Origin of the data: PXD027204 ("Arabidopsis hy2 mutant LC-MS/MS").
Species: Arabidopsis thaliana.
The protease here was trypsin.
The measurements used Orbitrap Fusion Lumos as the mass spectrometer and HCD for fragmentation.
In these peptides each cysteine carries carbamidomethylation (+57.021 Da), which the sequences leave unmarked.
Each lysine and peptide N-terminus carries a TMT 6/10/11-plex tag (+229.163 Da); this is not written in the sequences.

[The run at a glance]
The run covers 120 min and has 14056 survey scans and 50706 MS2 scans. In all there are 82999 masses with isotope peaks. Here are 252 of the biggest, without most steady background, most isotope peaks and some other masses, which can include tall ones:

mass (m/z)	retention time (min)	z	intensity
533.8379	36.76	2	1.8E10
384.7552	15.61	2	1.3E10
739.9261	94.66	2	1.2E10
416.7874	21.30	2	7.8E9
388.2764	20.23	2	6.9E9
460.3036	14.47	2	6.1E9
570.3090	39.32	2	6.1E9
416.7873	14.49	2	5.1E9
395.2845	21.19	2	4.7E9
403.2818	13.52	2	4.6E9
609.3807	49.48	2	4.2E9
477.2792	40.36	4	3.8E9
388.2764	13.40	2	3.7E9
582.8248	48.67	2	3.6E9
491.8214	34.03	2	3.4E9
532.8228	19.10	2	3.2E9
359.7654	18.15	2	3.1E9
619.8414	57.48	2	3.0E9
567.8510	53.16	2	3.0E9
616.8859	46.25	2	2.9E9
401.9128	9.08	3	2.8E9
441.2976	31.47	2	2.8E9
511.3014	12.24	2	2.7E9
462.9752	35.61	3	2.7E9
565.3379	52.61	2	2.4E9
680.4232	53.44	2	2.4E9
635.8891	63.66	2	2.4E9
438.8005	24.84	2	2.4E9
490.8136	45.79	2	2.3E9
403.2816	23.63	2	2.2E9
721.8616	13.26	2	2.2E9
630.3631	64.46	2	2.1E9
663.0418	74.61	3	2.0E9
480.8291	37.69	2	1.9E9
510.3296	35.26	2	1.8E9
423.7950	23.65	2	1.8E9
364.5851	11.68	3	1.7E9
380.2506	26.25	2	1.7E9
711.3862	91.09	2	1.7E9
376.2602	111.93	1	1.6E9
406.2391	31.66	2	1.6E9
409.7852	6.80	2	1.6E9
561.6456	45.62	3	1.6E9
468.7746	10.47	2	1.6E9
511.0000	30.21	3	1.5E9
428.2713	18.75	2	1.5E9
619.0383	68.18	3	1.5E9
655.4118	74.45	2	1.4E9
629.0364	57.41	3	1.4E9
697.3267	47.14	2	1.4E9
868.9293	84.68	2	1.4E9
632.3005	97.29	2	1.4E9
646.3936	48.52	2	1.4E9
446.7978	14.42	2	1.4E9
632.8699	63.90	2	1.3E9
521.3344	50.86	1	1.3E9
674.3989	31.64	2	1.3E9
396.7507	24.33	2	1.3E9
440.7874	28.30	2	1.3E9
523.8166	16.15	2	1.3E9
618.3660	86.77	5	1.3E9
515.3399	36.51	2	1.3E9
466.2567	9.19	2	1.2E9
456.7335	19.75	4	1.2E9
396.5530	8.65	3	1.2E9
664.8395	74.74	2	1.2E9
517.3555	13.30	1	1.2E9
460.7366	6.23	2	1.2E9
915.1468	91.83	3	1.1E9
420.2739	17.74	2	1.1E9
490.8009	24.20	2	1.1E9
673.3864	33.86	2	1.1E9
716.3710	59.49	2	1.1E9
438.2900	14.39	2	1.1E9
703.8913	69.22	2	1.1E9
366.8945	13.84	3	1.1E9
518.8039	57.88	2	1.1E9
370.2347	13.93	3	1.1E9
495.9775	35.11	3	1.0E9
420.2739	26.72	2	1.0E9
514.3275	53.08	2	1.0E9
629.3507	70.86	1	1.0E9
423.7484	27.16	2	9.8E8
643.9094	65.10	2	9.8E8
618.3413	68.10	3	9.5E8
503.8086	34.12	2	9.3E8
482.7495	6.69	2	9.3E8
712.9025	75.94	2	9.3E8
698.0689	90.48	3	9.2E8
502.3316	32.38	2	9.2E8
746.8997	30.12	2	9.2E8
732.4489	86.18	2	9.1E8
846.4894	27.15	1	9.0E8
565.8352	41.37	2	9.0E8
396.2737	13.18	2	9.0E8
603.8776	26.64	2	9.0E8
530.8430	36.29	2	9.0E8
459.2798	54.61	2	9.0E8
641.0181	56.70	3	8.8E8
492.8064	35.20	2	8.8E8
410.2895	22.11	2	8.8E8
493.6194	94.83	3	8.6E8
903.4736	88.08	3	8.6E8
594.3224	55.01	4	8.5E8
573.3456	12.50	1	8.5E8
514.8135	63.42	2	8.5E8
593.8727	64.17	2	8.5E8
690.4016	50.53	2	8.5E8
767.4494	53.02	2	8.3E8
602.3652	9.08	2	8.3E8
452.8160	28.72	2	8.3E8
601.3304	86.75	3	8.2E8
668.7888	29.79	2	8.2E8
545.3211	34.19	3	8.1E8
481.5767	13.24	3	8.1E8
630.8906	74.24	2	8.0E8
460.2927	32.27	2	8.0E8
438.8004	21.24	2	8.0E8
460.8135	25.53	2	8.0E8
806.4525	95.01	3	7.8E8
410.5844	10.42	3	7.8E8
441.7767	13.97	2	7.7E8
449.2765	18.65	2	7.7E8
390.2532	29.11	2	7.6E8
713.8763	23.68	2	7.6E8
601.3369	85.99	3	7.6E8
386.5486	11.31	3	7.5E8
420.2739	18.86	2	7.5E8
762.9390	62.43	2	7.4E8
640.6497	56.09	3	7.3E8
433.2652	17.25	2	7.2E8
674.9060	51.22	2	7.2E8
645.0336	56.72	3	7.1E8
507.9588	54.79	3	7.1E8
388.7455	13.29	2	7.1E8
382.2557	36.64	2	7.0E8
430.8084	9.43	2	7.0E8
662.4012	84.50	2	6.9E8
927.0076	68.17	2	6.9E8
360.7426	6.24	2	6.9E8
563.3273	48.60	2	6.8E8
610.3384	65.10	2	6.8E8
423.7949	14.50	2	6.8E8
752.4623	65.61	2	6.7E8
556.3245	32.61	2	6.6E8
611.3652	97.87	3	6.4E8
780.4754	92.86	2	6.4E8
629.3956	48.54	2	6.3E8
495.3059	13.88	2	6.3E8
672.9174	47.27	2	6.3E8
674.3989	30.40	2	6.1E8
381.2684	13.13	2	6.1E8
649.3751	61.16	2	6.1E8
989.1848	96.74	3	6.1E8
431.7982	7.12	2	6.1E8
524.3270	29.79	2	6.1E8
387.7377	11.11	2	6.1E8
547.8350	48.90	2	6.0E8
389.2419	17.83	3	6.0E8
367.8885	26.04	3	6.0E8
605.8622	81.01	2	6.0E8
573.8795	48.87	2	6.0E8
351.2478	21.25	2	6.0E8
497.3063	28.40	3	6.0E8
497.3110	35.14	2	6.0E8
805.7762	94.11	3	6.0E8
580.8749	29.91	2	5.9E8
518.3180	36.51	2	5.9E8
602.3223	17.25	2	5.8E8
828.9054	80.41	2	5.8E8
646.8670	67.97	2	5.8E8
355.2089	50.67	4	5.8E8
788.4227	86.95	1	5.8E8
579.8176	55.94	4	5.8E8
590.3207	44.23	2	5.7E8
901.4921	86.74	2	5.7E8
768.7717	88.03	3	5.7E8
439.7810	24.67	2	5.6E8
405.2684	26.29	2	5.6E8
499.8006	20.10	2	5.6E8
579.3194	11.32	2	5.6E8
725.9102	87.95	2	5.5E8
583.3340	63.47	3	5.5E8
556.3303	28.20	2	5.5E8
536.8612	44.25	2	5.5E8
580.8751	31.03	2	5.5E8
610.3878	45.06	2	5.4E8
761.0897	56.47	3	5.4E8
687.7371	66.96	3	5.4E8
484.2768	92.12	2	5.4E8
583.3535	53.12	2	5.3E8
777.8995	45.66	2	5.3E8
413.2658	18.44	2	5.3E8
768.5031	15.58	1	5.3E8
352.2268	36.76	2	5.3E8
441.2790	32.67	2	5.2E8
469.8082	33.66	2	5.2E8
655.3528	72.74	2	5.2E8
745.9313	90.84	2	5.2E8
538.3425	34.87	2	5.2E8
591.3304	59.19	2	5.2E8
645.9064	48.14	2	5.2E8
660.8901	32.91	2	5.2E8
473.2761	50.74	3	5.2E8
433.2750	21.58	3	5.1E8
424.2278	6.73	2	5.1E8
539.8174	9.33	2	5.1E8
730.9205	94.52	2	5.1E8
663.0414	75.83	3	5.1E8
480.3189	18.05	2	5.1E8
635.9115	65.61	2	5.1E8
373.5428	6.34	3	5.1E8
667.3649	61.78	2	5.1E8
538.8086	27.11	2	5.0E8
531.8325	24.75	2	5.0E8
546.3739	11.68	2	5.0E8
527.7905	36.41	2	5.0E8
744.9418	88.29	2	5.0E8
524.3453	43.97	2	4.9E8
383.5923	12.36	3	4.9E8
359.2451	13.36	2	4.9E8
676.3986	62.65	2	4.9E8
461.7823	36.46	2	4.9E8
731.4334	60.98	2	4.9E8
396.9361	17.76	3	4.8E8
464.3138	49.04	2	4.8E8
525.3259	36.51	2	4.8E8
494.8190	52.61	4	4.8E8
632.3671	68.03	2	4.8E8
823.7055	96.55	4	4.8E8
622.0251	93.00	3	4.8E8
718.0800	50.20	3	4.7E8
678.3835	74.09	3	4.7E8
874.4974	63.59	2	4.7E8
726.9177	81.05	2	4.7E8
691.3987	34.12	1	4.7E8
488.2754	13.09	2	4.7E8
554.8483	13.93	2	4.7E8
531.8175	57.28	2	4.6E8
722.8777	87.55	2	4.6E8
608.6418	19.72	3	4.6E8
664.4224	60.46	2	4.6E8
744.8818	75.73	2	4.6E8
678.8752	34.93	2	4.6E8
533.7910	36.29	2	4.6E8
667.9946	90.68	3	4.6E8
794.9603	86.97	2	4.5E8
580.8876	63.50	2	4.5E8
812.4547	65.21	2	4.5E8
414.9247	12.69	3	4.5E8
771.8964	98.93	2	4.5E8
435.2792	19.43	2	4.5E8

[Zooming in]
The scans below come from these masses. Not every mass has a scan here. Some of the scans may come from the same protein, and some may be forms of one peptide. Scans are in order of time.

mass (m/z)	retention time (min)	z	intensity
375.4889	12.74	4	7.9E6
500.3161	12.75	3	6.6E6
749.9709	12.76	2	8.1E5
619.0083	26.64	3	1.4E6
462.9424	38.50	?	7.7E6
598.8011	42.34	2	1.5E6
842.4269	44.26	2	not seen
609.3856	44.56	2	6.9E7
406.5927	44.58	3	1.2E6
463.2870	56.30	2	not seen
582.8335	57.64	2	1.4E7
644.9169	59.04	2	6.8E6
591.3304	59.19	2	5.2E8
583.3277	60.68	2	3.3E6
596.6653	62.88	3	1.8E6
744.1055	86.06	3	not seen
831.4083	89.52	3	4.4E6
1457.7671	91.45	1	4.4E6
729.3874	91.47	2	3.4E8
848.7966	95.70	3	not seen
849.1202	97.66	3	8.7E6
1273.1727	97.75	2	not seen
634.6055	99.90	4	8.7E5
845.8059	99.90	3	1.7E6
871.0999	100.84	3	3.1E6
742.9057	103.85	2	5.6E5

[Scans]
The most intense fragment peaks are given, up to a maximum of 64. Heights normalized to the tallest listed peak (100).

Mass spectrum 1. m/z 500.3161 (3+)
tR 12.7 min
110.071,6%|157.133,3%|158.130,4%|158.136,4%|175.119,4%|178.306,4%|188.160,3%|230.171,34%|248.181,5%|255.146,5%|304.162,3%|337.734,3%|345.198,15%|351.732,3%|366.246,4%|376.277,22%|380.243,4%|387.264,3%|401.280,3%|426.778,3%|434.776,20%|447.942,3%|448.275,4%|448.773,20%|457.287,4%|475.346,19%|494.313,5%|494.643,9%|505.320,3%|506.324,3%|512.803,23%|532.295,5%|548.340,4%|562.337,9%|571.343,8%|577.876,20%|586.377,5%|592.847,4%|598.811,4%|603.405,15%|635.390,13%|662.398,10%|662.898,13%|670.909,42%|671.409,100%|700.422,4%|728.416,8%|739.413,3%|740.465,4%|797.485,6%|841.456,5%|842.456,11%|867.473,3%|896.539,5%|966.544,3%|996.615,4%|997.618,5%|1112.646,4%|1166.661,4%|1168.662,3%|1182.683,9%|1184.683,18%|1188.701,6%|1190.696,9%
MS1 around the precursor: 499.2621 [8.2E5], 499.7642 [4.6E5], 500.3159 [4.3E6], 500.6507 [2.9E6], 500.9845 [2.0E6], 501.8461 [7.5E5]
Suggested sequence: DKGHQVK
Certainty: almost certain
Protein: hypothetical protein (At4g39150, A0A384LIF6)
Assignments: 230.171 whole tag | 512.803 b5++ | 376.277 y1 | 577.876 y6++ | 448.773 b4++ | 475.346 y2 | 603.405 y3 | 345.198 b1 | 494.643 precursor-NH3+++ | 562.337 b6++ | 110.071 imm H | 797.485 y5 | 494.313 precursor-H2O+++ | 896.539 b4 | 586.377 y3-NH3 | 380.243 b3++ | 740.465 y4 | 351.732 b2++

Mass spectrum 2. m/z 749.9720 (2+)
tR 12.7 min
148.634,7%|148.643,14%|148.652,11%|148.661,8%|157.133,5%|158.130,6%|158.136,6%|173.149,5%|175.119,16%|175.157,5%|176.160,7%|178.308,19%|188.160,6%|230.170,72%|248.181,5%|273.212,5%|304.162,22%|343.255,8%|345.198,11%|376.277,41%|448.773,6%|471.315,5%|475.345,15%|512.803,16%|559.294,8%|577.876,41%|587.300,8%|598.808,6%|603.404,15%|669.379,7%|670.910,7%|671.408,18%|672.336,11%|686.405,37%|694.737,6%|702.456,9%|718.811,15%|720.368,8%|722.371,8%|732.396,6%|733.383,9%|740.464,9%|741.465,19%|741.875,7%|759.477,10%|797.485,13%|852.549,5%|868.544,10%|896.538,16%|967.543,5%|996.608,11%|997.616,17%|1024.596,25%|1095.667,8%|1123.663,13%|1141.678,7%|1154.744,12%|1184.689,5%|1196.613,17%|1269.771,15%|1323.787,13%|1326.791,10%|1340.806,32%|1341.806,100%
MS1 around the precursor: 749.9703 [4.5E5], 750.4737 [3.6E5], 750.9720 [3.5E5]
The same neutral mass as scan 1, in a different charge state and at about the same time. Shared peaks include that scan's b4++, b5++, y1, y2, y3, y4, y5 and y6++.
Suggested sequence: DKGHQVK
Certainty: almost certain
Protein: hypothetical protein (At4g39150, A0A384LIF6)
Assignments: 230.170 whole tag | 577.876 y6++ | 376.277 y1 | 1024.596 b5 | 741.465 precursor-NH3++ | 512.803 b5++ | 896.538 b4 | 475.345 y2 | 603.404 y3 | 1123.663 b6 | 797.485 y5 | 1154.744 y6 | 996.608 a5 | 345.198 b1 | 868.544 a4 | 759.477 b3 | 702.456 b2 | 740.464 y4 | 1095.667 a6 | 448.773 b4++

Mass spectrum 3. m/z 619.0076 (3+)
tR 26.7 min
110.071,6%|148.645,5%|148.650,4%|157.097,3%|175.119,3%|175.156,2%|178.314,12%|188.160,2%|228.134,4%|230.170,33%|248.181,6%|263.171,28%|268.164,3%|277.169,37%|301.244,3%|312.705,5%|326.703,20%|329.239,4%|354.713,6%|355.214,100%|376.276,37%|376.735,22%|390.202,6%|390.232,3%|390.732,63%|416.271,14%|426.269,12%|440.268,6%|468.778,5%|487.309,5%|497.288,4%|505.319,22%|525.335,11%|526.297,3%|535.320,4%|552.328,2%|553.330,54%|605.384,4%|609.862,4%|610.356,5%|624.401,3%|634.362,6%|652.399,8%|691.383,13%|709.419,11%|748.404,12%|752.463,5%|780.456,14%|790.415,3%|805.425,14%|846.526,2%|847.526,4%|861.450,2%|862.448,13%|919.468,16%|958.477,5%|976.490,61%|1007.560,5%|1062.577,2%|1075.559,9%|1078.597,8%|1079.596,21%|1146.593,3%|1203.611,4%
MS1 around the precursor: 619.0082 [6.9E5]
Suggested sequence: VSHVGAVGGGGGGEEK
Certainty: almost certain
Protein: hypothetical protein (AT9943_LOCUS9247, A0A7G2EGW6)
Assignments: 355.214 b5++ | 390.732 b6++ | 976.490 y9 | 553.330 b3 | 376.276 y1 | 277.169 b3++ | 230.170 whole tag | 505.319 y2 | 326.703 b4++ | 919.468 y8 | 416.271 b2 | 805.425 y6 | 780.456 b6 | 691.383 y4 | 862.448 y7 | 748.404 y5 | 709.419 b5 | 525.335 a3 | 1075.559 y10 | 652.399 b4 | 440.268 b7++ | 634.362 y3 | 110.071 imm H | 958.477 y9-H2O | 468.778 b8++ | 752.463 a6 | 487.309 y2-H2O | 535.320 b3-H2O | 329.239 b1 | 1203.611 y12 | 228.134 internal VGA | 497.288 b9++ | 157.097 internal VG | 1146.593 y11 | 268.164 b3-H2O++ | 301.244 a1 | 624.401 a4

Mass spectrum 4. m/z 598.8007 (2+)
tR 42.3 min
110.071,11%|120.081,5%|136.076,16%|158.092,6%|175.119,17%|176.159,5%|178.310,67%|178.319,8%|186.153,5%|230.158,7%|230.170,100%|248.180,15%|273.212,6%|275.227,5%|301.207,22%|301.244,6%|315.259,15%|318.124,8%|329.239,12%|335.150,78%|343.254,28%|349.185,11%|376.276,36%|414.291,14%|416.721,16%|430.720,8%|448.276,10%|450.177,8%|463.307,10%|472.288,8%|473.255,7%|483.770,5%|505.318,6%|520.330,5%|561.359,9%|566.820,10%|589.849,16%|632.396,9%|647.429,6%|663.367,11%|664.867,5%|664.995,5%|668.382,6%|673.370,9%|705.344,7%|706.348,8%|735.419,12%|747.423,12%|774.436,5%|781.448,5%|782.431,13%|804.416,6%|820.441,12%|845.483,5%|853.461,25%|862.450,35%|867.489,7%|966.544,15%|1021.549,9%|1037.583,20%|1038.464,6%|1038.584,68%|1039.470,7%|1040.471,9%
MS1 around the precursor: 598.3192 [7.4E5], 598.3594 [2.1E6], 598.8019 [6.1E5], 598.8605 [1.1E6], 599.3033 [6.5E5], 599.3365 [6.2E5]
Suggested sequence: AFLADDCR
Certainty: almost certain
Protein: ATSIK (At3g08760, A0A384KX76)
Assignments: 230.170 whole tag | 335.150 y2 | 862.450 b6 | 301.207 b1 | 175.119 y1 | 747.423 b5 | 448.276 b2 | 632.396 b4 | 561.359 b3 | 318.124 y2-NH3 | 450.177 y3 | 158.092 y1-NH3 | 273.212 a1 | 120.081 imm F

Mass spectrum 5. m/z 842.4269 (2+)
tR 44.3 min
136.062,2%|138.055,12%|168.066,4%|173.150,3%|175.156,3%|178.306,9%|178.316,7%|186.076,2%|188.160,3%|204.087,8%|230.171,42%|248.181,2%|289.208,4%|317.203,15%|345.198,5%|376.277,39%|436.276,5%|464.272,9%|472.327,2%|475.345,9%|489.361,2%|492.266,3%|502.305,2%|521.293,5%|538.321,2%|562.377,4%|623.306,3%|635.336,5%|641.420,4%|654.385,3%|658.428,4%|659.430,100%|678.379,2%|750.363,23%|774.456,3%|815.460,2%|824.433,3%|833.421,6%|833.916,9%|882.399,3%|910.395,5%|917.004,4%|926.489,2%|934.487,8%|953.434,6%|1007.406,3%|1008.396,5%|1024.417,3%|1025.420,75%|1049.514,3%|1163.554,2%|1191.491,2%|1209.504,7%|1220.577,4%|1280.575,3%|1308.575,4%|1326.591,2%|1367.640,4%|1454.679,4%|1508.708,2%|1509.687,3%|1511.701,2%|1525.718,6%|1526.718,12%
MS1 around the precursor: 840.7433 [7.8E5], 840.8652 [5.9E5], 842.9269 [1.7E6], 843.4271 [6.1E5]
Suggested sequence: SFGNDCDPSVK
Certainty: almost certain
Protein: Phosphoglycerate mutase-like protein 2 (At1g58280, F4IBB2)
Assignments: 659.430 y4 | 1025.420 b7 | 230.171 whole tag | 376.277 y1 | 750.363 b5 | 317.203 b1 | 464.272 b2 | 475.345 y2 | 833.916 precursor-NH3++ | 934.487 y6 | 1209.504 b9 | 833.421 precursor-H2O++ | 910.395 b6 | 635.336 b4 | 1008.396 b7-NH3 | 521.293 b3 | 436.276 a2 | 1308.575 b10 | 1367.640 y10 | 641.420 y4-H2O | 562.377 y3 | 289.208 a1 | 1220.577 y9 | 774.456 y5 | 882.399 a6 | 1007.406 b7-H2O | 1280.575 a10 | 1049.514 y7 | 1163.554 y8 | 1191.491 b9-H2O

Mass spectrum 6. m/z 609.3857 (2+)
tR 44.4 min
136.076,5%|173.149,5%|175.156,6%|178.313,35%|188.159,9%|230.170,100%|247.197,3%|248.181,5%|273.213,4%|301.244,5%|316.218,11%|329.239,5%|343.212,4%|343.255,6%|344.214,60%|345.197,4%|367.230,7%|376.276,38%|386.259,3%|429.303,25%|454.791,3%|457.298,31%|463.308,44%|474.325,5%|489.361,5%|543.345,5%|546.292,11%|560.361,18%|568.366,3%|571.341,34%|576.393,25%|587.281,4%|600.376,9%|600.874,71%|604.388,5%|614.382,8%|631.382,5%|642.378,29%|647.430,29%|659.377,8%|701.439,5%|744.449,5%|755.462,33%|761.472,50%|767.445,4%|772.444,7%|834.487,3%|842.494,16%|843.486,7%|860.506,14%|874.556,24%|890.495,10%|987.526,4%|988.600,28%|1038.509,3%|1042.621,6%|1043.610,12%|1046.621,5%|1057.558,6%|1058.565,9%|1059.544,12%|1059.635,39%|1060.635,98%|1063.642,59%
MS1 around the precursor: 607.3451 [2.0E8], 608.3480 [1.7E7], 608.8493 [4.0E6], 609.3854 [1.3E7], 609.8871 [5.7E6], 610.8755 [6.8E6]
Suggested sequence: NINALSK
Certainty: almost certain
Protein: Alpha/beta-Hydrolases superfamily protein (CLD1, F4KBJ3)
Assignments: 230.170 whole tag | 600.874 precursor-NH3++ | 344.214 b1 | 761.472 y5 | 463.308 y2 | 376.276 y1 | 571.341 b3 | 755.462 b5 | 457.298 b2 | 647.430 y4 | 642.378 b4 | 576.393 y3 | 429.303 a2 | 874.556 y6 | 842.494 b6 | 316.218 a1 | 600.376 precursor-H2O++ | 614.382 a4 | 543.345 a3 | 744.449 y5-NH3

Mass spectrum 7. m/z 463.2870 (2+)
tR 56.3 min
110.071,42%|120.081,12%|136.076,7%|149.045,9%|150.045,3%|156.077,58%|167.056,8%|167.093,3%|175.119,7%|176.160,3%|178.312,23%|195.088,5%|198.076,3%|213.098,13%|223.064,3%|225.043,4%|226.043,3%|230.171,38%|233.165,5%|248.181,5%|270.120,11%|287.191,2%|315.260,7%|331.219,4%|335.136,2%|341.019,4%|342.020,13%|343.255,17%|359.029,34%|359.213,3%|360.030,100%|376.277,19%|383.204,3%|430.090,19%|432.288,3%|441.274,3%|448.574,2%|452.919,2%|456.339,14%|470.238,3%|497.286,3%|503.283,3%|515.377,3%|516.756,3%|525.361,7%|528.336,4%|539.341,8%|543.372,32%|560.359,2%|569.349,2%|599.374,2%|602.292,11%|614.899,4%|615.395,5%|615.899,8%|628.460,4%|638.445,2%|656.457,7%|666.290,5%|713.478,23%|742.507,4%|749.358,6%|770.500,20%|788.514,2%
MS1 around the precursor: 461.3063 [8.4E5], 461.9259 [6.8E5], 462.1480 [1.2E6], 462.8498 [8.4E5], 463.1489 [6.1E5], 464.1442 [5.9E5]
Suggested sequence: no peptide assigned

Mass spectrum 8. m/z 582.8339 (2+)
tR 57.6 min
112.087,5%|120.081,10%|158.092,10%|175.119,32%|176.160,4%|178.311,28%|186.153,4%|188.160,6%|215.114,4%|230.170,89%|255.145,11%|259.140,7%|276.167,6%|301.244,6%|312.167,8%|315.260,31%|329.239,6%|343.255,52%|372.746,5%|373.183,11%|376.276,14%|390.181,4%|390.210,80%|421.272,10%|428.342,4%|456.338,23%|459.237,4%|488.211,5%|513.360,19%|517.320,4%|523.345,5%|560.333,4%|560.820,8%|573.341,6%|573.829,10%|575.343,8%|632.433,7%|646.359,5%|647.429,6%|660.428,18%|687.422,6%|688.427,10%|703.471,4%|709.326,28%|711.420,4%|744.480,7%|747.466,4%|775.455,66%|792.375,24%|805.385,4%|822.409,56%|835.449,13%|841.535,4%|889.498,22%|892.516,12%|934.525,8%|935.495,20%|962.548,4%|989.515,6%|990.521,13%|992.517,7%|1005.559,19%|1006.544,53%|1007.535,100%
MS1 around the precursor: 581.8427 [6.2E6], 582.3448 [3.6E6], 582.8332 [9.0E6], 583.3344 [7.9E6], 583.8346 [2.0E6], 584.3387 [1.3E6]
Suggested sequence: IIGFDNTR
Certainty: almost certain
Protein: Ribulose bisphosphate carboxylase small subunit 2B, chloroplastic (RBCS-2B, P10797) (or a close relative)
Assignments: 230.170 whole tag | 390.210 y3 | 775.455 b5 | 822.409 y7 | 343.255 b1 | 175.119 y1 | 315.260 a1 | 709.326 y6 | 456.338 b2 | 889.498 b6 | 513.360 b3 | 660.428 b4 | 373.183 y3-NH3 | 158.092 y1-NH3 | 120.081 imm F | 573.829 precursor-H2O++ | 259.140 y2-NH3 | 632.433 a4 | 276.167 y2 | 488.211 y4-NH3 | 112.087 imm R-NH3 | 747.466 a5 | 805.385 y7-NH3 | 428.342 a2

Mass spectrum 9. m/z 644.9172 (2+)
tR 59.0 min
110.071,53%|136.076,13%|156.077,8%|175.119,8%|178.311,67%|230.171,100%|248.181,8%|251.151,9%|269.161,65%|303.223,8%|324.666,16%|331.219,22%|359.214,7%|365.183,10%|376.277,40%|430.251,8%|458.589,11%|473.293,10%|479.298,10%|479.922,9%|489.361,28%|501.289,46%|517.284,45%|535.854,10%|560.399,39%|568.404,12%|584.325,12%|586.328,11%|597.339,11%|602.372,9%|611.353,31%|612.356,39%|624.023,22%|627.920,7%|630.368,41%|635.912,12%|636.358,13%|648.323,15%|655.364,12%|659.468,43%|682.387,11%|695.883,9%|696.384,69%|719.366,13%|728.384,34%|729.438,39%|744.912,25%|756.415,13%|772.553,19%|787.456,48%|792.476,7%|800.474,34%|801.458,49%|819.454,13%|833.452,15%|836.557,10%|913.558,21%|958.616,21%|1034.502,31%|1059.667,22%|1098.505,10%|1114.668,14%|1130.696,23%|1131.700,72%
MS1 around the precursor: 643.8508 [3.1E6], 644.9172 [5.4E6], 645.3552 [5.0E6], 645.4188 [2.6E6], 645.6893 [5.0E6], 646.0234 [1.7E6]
Suggested sequence: TGEIVALK
Certainty: highly likely
Competing matches: TGELVAIK - less likely
Protein: Cyclin-dependent kinase C-1 (CDKC-1, Q9LFT8) (or a close relative)
Assignments under the best match: 230.171 whole tag | 517.284 b3 | 659.468 y4 | 630.368 b4 | 376.277 y1 | 729.438 b5 | 612.356 b4-H2O | 560.399 y3 | 800.474 b6 | 489.361 y2 | 331.219 b1 | 913.558 b7 | 958.616 y7 | 772.553 y5 | 635.912 precursor-H2O++ | 602.372 a4 | 303.223 a1
Looks chimeric with: EAAM(ox)ATYDKPIHI, 3+, precursor 645.35. Ions: 269.161 y2 | 430.251 b2 | 479.298 y4 | 501.289 b3 | 648.323 b4 | 719.366 b5 | 836.557 y5 | 1098.505 b8

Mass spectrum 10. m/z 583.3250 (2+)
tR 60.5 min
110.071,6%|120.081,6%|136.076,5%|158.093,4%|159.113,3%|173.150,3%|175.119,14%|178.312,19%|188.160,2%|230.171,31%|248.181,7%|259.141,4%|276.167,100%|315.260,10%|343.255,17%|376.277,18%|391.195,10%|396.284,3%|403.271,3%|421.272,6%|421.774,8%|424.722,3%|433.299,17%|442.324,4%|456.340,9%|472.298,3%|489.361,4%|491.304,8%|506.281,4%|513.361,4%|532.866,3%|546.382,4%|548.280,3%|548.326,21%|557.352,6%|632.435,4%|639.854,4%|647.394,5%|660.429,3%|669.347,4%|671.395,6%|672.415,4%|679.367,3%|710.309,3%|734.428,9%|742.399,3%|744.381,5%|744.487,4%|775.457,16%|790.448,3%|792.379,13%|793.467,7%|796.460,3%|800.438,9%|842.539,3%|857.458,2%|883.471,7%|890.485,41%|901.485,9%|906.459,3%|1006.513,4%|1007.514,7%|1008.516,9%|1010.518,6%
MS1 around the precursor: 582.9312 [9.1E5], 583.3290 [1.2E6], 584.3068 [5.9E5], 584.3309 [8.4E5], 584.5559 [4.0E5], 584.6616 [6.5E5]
Against scan 8, the neutral mass is about 0.98 Da heavier. Recurring here: scan 8's b1, b2, b3, b4, b5, y1 and y2. Moved by the same mass: scan 8's b6 to 890.485, y3 to 391.195, y6 to 710.309.
Suggested sequence: IIGFDN(deam)TR
Certainty: almost certain
Protein: Ribulose bisphosphate carboxylase small subunit 2B, chloroplastic (RBCS-2B, P10797) (or a close relative)
Assignments: 276.167 y2 | 890.485 b6 | 230.171 whole tag | 343.255 b1 | 775.457 b5 | 175.119 y1 | 391.195 y3 | 315.260 a1 | 456.340 b2 | 120.081 imm F | 513.361 b3 | 158.093 y1-NH3 | 632.435 a4 | 259.141 y2-NH3 | 660.429 b4 | 710.309 y6

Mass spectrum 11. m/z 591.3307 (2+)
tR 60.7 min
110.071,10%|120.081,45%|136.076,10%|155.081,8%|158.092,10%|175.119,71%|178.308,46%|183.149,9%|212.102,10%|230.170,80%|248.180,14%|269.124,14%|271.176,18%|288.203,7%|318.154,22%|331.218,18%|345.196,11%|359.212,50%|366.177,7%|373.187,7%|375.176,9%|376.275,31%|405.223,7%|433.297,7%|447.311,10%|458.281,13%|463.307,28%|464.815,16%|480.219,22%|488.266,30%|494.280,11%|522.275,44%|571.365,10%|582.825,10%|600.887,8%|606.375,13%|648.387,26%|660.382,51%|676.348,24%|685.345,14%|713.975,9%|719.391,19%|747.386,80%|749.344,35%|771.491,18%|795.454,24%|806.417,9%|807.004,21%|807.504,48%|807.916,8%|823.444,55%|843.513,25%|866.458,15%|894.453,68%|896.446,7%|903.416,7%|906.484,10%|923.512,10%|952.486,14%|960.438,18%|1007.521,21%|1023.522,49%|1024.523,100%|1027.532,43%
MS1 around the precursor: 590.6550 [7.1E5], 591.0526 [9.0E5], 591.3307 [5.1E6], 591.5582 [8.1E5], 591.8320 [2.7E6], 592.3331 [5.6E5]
Suggested sequence: EYPGAFIR
Certainty: almost certain
Protein: Ribulose bisphosphate carboxylase small subunit 2B, chloroplastic (RBCS-2B, P10797) (or a close relative)
Assignments: 747.386 b5 | 230.170 whole tag | 175.119 y1 | 894.453 b6 | 823.444 y7 | 660.382 y6 | 359.212 b1 | 120.081 imm F | 522.275 b2 | 676.348 b4 | 719.391 a5 | 331.218 a1 | 271.176 y2-NH3 | 866.458 a6 | 494.280 a2 | 136.076 imm Y | 158.092 y1-NH3 | 806.417 y7-NH3 | 373.187 internal PGAF | 288.203 y2

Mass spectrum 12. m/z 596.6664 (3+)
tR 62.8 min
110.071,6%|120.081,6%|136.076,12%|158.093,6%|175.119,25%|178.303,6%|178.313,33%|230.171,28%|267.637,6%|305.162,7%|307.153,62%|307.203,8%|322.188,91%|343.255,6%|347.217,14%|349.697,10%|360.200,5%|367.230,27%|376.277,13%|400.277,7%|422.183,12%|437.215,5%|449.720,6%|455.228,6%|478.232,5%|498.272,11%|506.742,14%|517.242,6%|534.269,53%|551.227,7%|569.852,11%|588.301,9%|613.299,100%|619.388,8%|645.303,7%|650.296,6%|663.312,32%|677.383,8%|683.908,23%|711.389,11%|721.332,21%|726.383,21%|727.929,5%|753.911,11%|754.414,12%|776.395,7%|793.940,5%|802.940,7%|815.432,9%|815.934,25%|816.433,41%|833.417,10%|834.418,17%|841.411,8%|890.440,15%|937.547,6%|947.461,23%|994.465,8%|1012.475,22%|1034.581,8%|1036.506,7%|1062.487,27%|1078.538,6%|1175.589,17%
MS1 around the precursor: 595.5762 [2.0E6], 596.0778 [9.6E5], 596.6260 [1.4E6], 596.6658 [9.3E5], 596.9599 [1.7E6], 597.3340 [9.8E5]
Suggested sequence: LNRPPFIAVESCR
Certainty: almost certain
Protein: Phosphoglycerate mutase-like protein 2 (At1g58280, F4IBB2)
Assignments: 230.171 whole tag | 175.119 y1 | 683.908 b10++ | 721.332 y6 | 834.418 y7 | 1175.589 y10 | 347.217 b4-NH3++ | 422.183 y3 | 569.852 b8++ | 588.301 y10++ | 619.388 b9++ | 307.203 b3++ | 551.227 y4 | 1078.538 y9 | 650.296 y5 | 158.093 y1-NH3 | 343.255 b1 | 120.081 imm F | 937.547 b6-NH3

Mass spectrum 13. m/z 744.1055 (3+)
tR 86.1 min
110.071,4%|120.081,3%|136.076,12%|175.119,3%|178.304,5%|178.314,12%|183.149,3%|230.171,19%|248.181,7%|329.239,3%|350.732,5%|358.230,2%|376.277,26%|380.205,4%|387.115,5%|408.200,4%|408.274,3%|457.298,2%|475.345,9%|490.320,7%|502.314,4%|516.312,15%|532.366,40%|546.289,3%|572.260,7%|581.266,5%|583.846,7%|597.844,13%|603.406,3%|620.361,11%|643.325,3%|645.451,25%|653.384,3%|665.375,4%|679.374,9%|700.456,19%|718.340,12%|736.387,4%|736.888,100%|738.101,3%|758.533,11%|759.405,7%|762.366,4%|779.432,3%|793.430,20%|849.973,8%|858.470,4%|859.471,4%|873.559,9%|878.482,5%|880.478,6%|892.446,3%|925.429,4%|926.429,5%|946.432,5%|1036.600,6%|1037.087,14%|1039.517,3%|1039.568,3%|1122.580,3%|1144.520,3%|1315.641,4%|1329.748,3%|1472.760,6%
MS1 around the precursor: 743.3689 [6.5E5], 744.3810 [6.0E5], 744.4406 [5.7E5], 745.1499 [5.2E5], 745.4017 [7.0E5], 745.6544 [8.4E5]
Suggested sequence: VKESEYYDILGVK
Certainty: almost certain
Protein: hypothetical protein (At4g39150, A0A384LIF6)
Assignments: 736.888 b8++ | 532.366 y3 | 376.277 y1 | 645.451 y4 | 793.430 b9++ | 230.171 whole tag | 516.312 b5++ | 597.844 b6++ | 136.076 imm Y | 758.533 y5 | 873.559 y6 | 475.345 y2 | 679.374 b7++ | 849.973 b10++ | 1472.760 b8 | 878.482 b11++ | 408.274 b3++ | 329.239 b1 | 738.101 precursor-H2O+++

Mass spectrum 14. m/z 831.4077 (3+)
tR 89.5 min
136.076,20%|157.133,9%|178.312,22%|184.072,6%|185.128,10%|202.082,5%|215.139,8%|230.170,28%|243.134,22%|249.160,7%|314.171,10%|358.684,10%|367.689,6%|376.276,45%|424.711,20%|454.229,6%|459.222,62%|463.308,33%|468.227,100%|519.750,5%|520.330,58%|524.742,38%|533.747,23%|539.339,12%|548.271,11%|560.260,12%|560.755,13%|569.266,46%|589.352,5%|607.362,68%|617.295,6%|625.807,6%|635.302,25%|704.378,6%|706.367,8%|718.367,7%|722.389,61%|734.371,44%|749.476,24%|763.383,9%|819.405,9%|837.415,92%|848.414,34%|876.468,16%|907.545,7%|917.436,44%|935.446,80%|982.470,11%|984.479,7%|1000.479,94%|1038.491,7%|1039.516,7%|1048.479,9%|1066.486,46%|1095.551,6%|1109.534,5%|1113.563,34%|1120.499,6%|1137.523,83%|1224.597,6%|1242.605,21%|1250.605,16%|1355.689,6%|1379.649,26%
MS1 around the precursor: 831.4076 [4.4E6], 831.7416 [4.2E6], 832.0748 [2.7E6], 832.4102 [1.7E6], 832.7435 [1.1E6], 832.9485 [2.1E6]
Suggested sequence: CGTSVNSMALELYDDSGSK
Certainty: almost certain
Protein: Tubulin-folding cofactor B (TFCB, Q67Z52)
Assignments: 1000.479 y7 | 837.415 y6 | 1137.523 b9 | 935.446 b7 | 607.362 y4 | 722.389 y5 | 520.330 y3 | 1066.486 b8 | 376.276 y1 | 917.436 b7-H2O | 734.371 b5 | 1113.563 y8 | 848.414 b6 | 463.308 y2 | 230.170 whole tag | 1379.649 b11 | 635.302 b4 | 243.134 internal LE | 1242.605 y9 | 136.076 imm Y | 1250.605 b10 | 982.470 y7-H2O | 548.271 b3 | 185.128 internal AL | 314.171 internal ALE | 1048.479 b8-H2O | 819.405 y6-H2O | 157.133 internal AL-CO | 215.139 internal LE-CO | 1038.491 a8 | 1355.689 y10 | 617.295 b4-H2O | 1224.597 y9-H2O | 1120.499 b9-NH3 | 1095.551 y8-H2O | 184.072 internal NS-H2O | 704.378 y5-H2O | 589.352 y4-H2O | 202.082 internal NS | 1109.534 a9

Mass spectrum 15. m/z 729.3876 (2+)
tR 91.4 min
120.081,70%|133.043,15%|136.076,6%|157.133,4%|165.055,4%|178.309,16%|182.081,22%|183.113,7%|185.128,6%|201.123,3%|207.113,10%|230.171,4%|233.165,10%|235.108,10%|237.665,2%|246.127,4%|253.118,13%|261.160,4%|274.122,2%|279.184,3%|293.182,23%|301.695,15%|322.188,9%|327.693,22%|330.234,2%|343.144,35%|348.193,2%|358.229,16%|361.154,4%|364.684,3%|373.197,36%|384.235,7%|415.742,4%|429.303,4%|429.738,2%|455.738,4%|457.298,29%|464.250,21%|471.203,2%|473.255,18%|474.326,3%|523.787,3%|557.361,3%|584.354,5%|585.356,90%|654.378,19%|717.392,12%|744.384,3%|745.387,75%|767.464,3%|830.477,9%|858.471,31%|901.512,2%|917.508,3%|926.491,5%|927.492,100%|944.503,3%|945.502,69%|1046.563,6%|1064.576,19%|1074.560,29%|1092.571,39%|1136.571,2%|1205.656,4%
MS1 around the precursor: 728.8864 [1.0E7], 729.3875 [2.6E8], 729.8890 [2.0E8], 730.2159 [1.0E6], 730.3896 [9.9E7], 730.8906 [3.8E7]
Suggested sequence: QVQCISFIAY
Certainty: almost certain
Protein: Ribulose bisphosphate carboxylase small subunit 2B, chloroplastic (RBCS-2B, P10797) (or a close relative)
Assignments: 927.492 b6-H2O | 585.356 b3 | 745.387 b4 | 120.081 imm F | 945.502 b6 | 1092.571 b7 | 343.144 internal CIS-H2O | 858.471 b5 | 457.298 b2 | 1074.560 b7-H2O | 182.081 y1 | 1064.576 a7 | 358.229 b1 | 133.043 imm C(cam) | 253.118 y2 | 717.392 a4 | 233.165 internal FI-CO | 235.108 y2-H2O | 830.477 a5 | 183.113 internal IS-H2O | 185.128 internal IA | 136.076 imm Y | 246.127 internal CI-CO | 230.171 whole tag | 1205.656 b8 | 157.133 internal IA-CO | 261.160 internal FI | 429.303 a2 | 361.154 internal CIS | 557.361 a3 | 917.508 a6 | 201.123 internal IS | 348.193 y3-H2O | 274.122 internal CI | 330.234 a1

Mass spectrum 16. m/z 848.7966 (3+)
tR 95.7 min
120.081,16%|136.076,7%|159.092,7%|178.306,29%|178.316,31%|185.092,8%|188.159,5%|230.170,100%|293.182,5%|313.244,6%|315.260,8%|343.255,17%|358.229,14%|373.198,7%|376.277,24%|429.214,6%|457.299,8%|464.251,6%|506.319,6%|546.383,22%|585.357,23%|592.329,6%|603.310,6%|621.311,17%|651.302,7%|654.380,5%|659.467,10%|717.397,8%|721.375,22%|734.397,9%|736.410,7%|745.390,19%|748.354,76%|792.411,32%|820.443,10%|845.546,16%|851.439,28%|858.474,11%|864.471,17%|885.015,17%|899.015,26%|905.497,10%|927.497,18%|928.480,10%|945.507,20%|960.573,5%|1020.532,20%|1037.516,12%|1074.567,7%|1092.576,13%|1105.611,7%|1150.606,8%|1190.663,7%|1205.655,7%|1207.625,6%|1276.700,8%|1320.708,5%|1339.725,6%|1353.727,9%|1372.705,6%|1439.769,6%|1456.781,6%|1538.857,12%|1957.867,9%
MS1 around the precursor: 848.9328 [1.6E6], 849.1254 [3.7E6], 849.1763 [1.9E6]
Compared with scan 15, the neutral mass is about 1086.61 Da heavier. Recurring here: scan 15's b1, b2, b3, b4, b5, b6, b7 and b8. Moved by the same mass: scan 15's y2 to 1339.725 (y10 here).
Suggested sequence: QVQCISFIAYKPPSFTEA
Certainty: highly likely
Protein: Ribulose bisphosphate carboxylase small subunit 2B, chloroplastic (RBCS-2B, P10797) (or a close relative)
Assignments: 230.170 whole tag | 748.354 y7 | 899.015 b11++ | 585.357 b3 | 945.507 b6 | 745.390 b4 | 927.497 b6-H2O | 120.081 imm F | 358.229 b1 | 1092.576 b7 | 858.474 b5 | 928.480 b6-NH3 | 1276.700 b9 | 717.397 a4 | 457.299 b2 | 136.076 imm Y | 1205.655 b8 | 1105.611 y8 | 651.302 y6 | 1074.567 b7-H2O | 429.214 internal PPSF | 1439.769 b10 | 1339.725 y10
Looks chimeric with: LYTEDWIGLK, 2+, precursor 848.49. Ions: 376.277 y1 | 506.319 b2 | 546.383 y3 | 659.467 y4 | 736.410 b4 | 845.546 y5 | 851.439 b5 | 960.573 y6 | 1037.516 b6 | 1150.606 b7 | 1190.663 y8 | 1207.625 b8 | 1320.708 b9 | 1353.727 y9

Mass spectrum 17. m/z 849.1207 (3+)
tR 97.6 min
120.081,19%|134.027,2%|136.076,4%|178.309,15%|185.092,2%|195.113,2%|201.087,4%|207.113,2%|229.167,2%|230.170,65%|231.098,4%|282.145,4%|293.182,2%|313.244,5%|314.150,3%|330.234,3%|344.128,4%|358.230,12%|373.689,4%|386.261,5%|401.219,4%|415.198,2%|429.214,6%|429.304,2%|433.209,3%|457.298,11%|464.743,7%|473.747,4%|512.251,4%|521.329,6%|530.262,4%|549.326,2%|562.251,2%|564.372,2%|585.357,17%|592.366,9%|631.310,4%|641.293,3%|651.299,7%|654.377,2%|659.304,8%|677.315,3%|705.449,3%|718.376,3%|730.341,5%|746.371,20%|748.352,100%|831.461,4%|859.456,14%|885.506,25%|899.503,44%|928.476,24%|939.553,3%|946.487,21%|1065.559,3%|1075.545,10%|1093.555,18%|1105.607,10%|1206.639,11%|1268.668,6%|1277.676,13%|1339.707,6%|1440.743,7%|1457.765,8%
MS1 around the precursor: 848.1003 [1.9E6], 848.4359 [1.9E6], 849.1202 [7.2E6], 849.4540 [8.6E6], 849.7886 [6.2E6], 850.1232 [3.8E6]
Relative to scan 16, the neutral mass is about 0.97 Da heavier. Shared peaks include that scan's b1, b2, y6, y7, y8 and y10. Shifted by that mass: that scan's b4 to 746.371, b5 to 859.456, b6 to 946.487, b7 to 1093.555, b8 to 1206.639.
Suggested sequence: QVQ(deam)CISFIAYKPPSFTEA
Certainty: highly likely
Protein: Ribulose bisphosphate carboxylase small subunit 2B, chloroplastic (RBCS-2B, P10797) (or a close relative)
Assignments: 748.352 y7 | 230.170 whole tag | 899.503 b11++ | 928.476 b6-H2O | 946.487 b6 | 746.371 b4 | 120.081 imm F | 1093.555 b7 | 859.456 b5 | 1277.676 b9 | 358.230 b1 | 457.298 b2 | 1206.639 b8 | 1075.545 b7-H2O | 1105.607 y8 | 592.366 internal AYK | 659.304 internal PPSFTE | 1440.743 b10 | 651.299 y6 | 1339.707 y10 | 521.329 internal YK | 429.214 internal PPSF | 1268.668 y9 | 730.341 y7-H2O | 282.145 internal PPS | 530.262 internal PPSFT | 231.098 internal TE | 831.461 a5 | 136.076 imm Y | 201.087 y2-H2O | 1065.559 a7 | 705.449 internal IAYK | 718.376 a4 | 330.234 a1 | 433.209 internal PSFT | 185.092 internal PS | 562.251 internal PSFTE | 429.304 a2 | 195.113 internal PP

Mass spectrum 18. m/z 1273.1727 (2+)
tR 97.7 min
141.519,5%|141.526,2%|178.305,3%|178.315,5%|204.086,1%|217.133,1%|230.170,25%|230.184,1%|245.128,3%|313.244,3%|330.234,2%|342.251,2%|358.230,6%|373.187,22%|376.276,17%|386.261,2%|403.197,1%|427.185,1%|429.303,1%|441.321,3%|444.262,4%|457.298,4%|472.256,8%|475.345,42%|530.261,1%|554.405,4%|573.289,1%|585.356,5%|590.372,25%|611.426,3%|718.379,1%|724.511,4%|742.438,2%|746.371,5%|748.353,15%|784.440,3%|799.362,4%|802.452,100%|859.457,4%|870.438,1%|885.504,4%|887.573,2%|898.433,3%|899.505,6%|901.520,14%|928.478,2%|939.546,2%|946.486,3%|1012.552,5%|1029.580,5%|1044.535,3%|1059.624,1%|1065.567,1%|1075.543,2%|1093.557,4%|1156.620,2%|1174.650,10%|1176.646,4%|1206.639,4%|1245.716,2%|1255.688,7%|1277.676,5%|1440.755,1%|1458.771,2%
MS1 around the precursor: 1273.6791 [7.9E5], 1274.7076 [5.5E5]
Same neutral mass as scan 17, in a different charge state and at about the same time. The peaks in common include scan 17's b5, b6, b7, b8, b9, b10, b11++ and y7.
Suggested sequence: QVQ(deam)CISFIAYKPPSFTEA
Certainty: highly likely
Protein: Ribulose bisphosphate carboxylase small subunit 2B, chloroplastic (RBCS-2B, P10797) (or a close relative)
Assignments: 230.170 whole tag | 748.353 y7 | 358.230 b1 | 899.505 b11++ | 746.371 b4 | 1277.676 b9 | 859.457 b5 | 1206.639 b8 | 457.298 b2 | 1093.557 b7 | 946.486 b6 | 330.234 a1 | 1075.543 b7-H2O | 928.478 b6-H2O | 718.379 a4 | 1440.755 b10 | 1065.567 a7 | 429.303 a2

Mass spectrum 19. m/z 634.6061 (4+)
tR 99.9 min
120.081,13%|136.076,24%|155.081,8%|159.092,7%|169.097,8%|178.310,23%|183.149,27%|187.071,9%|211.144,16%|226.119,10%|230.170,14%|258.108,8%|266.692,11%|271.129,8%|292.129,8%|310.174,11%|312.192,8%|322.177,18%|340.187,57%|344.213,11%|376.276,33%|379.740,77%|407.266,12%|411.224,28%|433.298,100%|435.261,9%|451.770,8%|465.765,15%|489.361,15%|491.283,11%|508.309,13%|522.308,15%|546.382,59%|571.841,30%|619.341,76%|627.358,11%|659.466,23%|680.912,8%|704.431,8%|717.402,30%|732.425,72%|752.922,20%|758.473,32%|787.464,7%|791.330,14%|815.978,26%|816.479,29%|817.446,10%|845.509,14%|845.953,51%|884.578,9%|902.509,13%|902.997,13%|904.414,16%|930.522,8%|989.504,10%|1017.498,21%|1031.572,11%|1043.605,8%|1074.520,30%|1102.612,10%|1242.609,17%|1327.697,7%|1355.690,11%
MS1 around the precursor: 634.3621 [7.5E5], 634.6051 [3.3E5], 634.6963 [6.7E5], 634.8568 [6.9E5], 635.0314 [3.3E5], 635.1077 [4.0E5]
Suggested sequence: NFQILGEAYQVLGDPEKR
Certainty: almost certain
Protein: hypothetical protein (At4g39150, A0A384LIF6)
Assignments: 379.740 y4++ | 619.341 b3 | 732.425 b4 | 845.953 y13++ | 758.473 y4 | 717.402 y10++ | 571.841 y8++ | 136.076 imm Y | 752.922 y11++ | 465.765 y6++ | 522.308 y7++ | 845.509 b5 | 230.170 whole tag | 120.081 imm F | 266.692 y2++ | 1031.572 b7 | 491.283 b2 | 344.213 b1 | 627.358 y9-NH3++ | 1102.612 b8 | 817.446 y12++ | 187.071 internal GE | 930.522 y6 | 258.108 internal GEA | 1043.605 y7 | 292.129 internal YQ | 704.431 a4

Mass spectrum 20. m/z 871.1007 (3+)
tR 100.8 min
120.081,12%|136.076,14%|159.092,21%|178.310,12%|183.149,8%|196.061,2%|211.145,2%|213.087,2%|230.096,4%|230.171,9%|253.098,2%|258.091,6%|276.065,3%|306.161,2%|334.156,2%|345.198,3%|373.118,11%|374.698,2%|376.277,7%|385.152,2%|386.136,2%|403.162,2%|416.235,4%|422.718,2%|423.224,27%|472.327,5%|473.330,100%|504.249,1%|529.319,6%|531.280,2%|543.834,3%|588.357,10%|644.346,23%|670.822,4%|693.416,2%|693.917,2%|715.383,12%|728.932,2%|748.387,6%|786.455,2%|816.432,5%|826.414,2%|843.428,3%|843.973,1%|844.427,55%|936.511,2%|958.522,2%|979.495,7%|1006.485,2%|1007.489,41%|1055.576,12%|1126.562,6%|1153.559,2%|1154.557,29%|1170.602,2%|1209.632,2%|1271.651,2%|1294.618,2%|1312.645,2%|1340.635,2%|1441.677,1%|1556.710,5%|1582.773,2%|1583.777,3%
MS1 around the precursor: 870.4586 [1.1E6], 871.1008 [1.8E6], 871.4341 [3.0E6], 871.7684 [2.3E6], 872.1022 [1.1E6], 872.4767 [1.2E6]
Suggested sequence: DALDAEYFWTDPLPCDPK
Certainty: almost certain
Protein: Cyclin-dependent kinase C-1 (CDKC-1, Q9LFT8) (or a close relative)
Assignments: 473.330 y2 | 844.427 b6 | 1007.489 b7 | 1154.557 b8 | 423.224 y5++ | 644.346 b4 | 159.092 imm W | 136.076 imm Y | 715.383 b5 | 120.081 imm F | 1055.576 y7 | 373.118 internal PCD | 588.357 y3 | 230.171 whole tag | 183.149 internal PL-CO | 376.277 y1 | 979.495 a7 | 258.091 internal PC | 748.387 y4 | 1126.562 a8 | 529.319 b3 | 1556.710 b11 | 816.432 a6 | 416.235 b2 | 230.096 internal PC-CO | 276.065 internal CD | 345.198 b1 | 958.522 y6 | 306.161 internal FW-CO | 211.145 internal PL | 385.152 internal WTD-H2O | 1312.645 a9 | 334.156 internal FW | 403.162 internal WTD | 1271.651 y9 | 1170.602 y8 | 1340.635 b9 | 213.087 internal DP | 374.698 y4++ | 826.414 b6-H2O | 1441.677 b10

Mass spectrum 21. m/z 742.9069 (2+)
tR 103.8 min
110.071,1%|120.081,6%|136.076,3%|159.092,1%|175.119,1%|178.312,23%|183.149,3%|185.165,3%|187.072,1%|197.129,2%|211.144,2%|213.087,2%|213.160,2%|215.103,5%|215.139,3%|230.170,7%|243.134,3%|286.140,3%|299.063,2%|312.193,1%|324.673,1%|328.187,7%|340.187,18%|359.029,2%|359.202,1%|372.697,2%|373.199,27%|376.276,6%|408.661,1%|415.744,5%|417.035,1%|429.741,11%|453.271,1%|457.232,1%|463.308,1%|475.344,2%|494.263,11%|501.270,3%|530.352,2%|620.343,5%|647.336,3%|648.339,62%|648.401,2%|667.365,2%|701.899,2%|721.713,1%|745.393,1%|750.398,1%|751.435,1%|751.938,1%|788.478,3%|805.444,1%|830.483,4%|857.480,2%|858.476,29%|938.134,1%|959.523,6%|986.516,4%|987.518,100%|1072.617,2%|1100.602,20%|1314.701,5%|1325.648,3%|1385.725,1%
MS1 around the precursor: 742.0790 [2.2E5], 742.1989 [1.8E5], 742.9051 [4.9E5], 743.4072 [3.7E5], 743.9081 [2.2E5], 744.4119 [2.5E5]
Suggested sequence: no peptide assigned

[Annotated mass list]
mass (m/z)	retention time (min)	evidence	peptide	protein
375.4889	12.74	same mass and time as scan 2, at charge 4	DKGHQVK	hypothetical protein (A0A384LIF6)
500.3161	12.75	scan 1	DKGHQVK	hypothetical protein (A0A384LIF6)
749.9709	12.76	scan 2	DKGHQVK	hypothetical protein (A0A384LIF6)
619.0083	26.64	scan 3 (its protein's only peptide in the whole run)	VSHVGAVGGGGGGEEK	hypothetical protein (A0A7G2EGW6) (rests on one peptide)
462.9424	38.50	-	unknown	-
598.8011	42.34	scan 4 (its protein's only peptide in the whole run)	AFLADDCR	ATSIK (A0A384KX76) (rests on one peptide)
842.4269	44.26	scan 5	SFGNDCDPSVK	At1g58280
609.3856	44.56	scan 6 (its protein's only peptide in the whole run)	NINALSK	CLD1 (rests on one peptide)
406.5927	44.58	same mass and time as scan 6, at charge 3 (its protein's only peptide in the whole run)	NINALSK	CLD1 (rests on one peptide)
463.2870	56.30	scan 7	unknown	-
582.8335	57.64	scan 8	IIGFDNTR	RBCS-2B (or a close relative)
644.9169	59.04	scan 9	TGEIVALK	CDKC-1 (or a close relative)
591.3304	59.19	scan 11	EYPGAFIR	RBCS-2B (or a close relative)
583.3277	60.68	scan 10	IIGFDN(deam)TR	RBCS-2B (or a close relative)
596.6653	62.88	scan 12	LNRPPFIAVESCR	At1g58280
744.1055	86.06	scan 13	VKESEYYDILGVK	hypothetical protein (A0A384LIF6)
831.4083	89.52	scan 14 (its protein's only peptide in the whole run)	CGTSVNSMALELYDDSGSK	TFCB (rests on one peptide)
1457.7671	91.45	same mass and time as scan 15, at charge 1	QVQCISFIAY	RBCS-2B (or a close relative)
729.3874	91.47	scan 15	QVQCISFIAY	RBCS-2B (or a close relative)
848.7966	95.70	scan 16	QVQCISFIAYKPPSFTEA	RBCS-2B (or a close relative)
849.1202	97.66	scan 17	QVQ(deam)CISFIAYKPPSFTEA	RBCS-2B (or a close relative)
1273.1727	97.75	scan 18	QVQ(deam)CISFIAYKPPSFTEA	RBCS-2B (or a close relative)
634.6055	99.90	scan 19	NFQILGEAYQVLGDPEKR	hypothetical protein (A0A384LIF6)
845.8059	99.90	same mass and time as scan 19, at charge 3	NFQILGEAYQVLGDPEKR	hypothetical protein (A0A384LIF6)
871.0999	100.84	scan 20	DALDAEYFWTDPLPCDPK	CDKC-1 (or a close relative)
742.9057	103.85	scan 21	unknown	-

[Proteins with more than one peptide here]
- Scans 1, 2, 13 and 19: 3 peptides of hypothetical protein (At4g39150, A0A384LIF6). These scans cover residues 2-14, 47-64 and 215-221 of its 345 residues.
- Scans 5 and 12: 2 peptides of Phosphoglycerate mutase-like protein 2 (At1g58280, F4IBB2). These scans cover residues 164-176 and 283-293 of its 343 residues.
- Scans 8, 10, 11, 15, 16, 17 and 18: 4 peptides of Ribulose bisphosphate carboxylase small subunit 2B, chloroplastic (RBCS-2B, P10797). These scans cover residues 148-181 of its 181 residues. Each could also come from a close relative.
- Scans 9 and 20: 2 peptides of Cyclin-dependent kinase C-1 (CDKC-1, Q9LFT8). These scans cover residues 48-55 and 318-335 of its 505 residues. Each could also come from a close relative.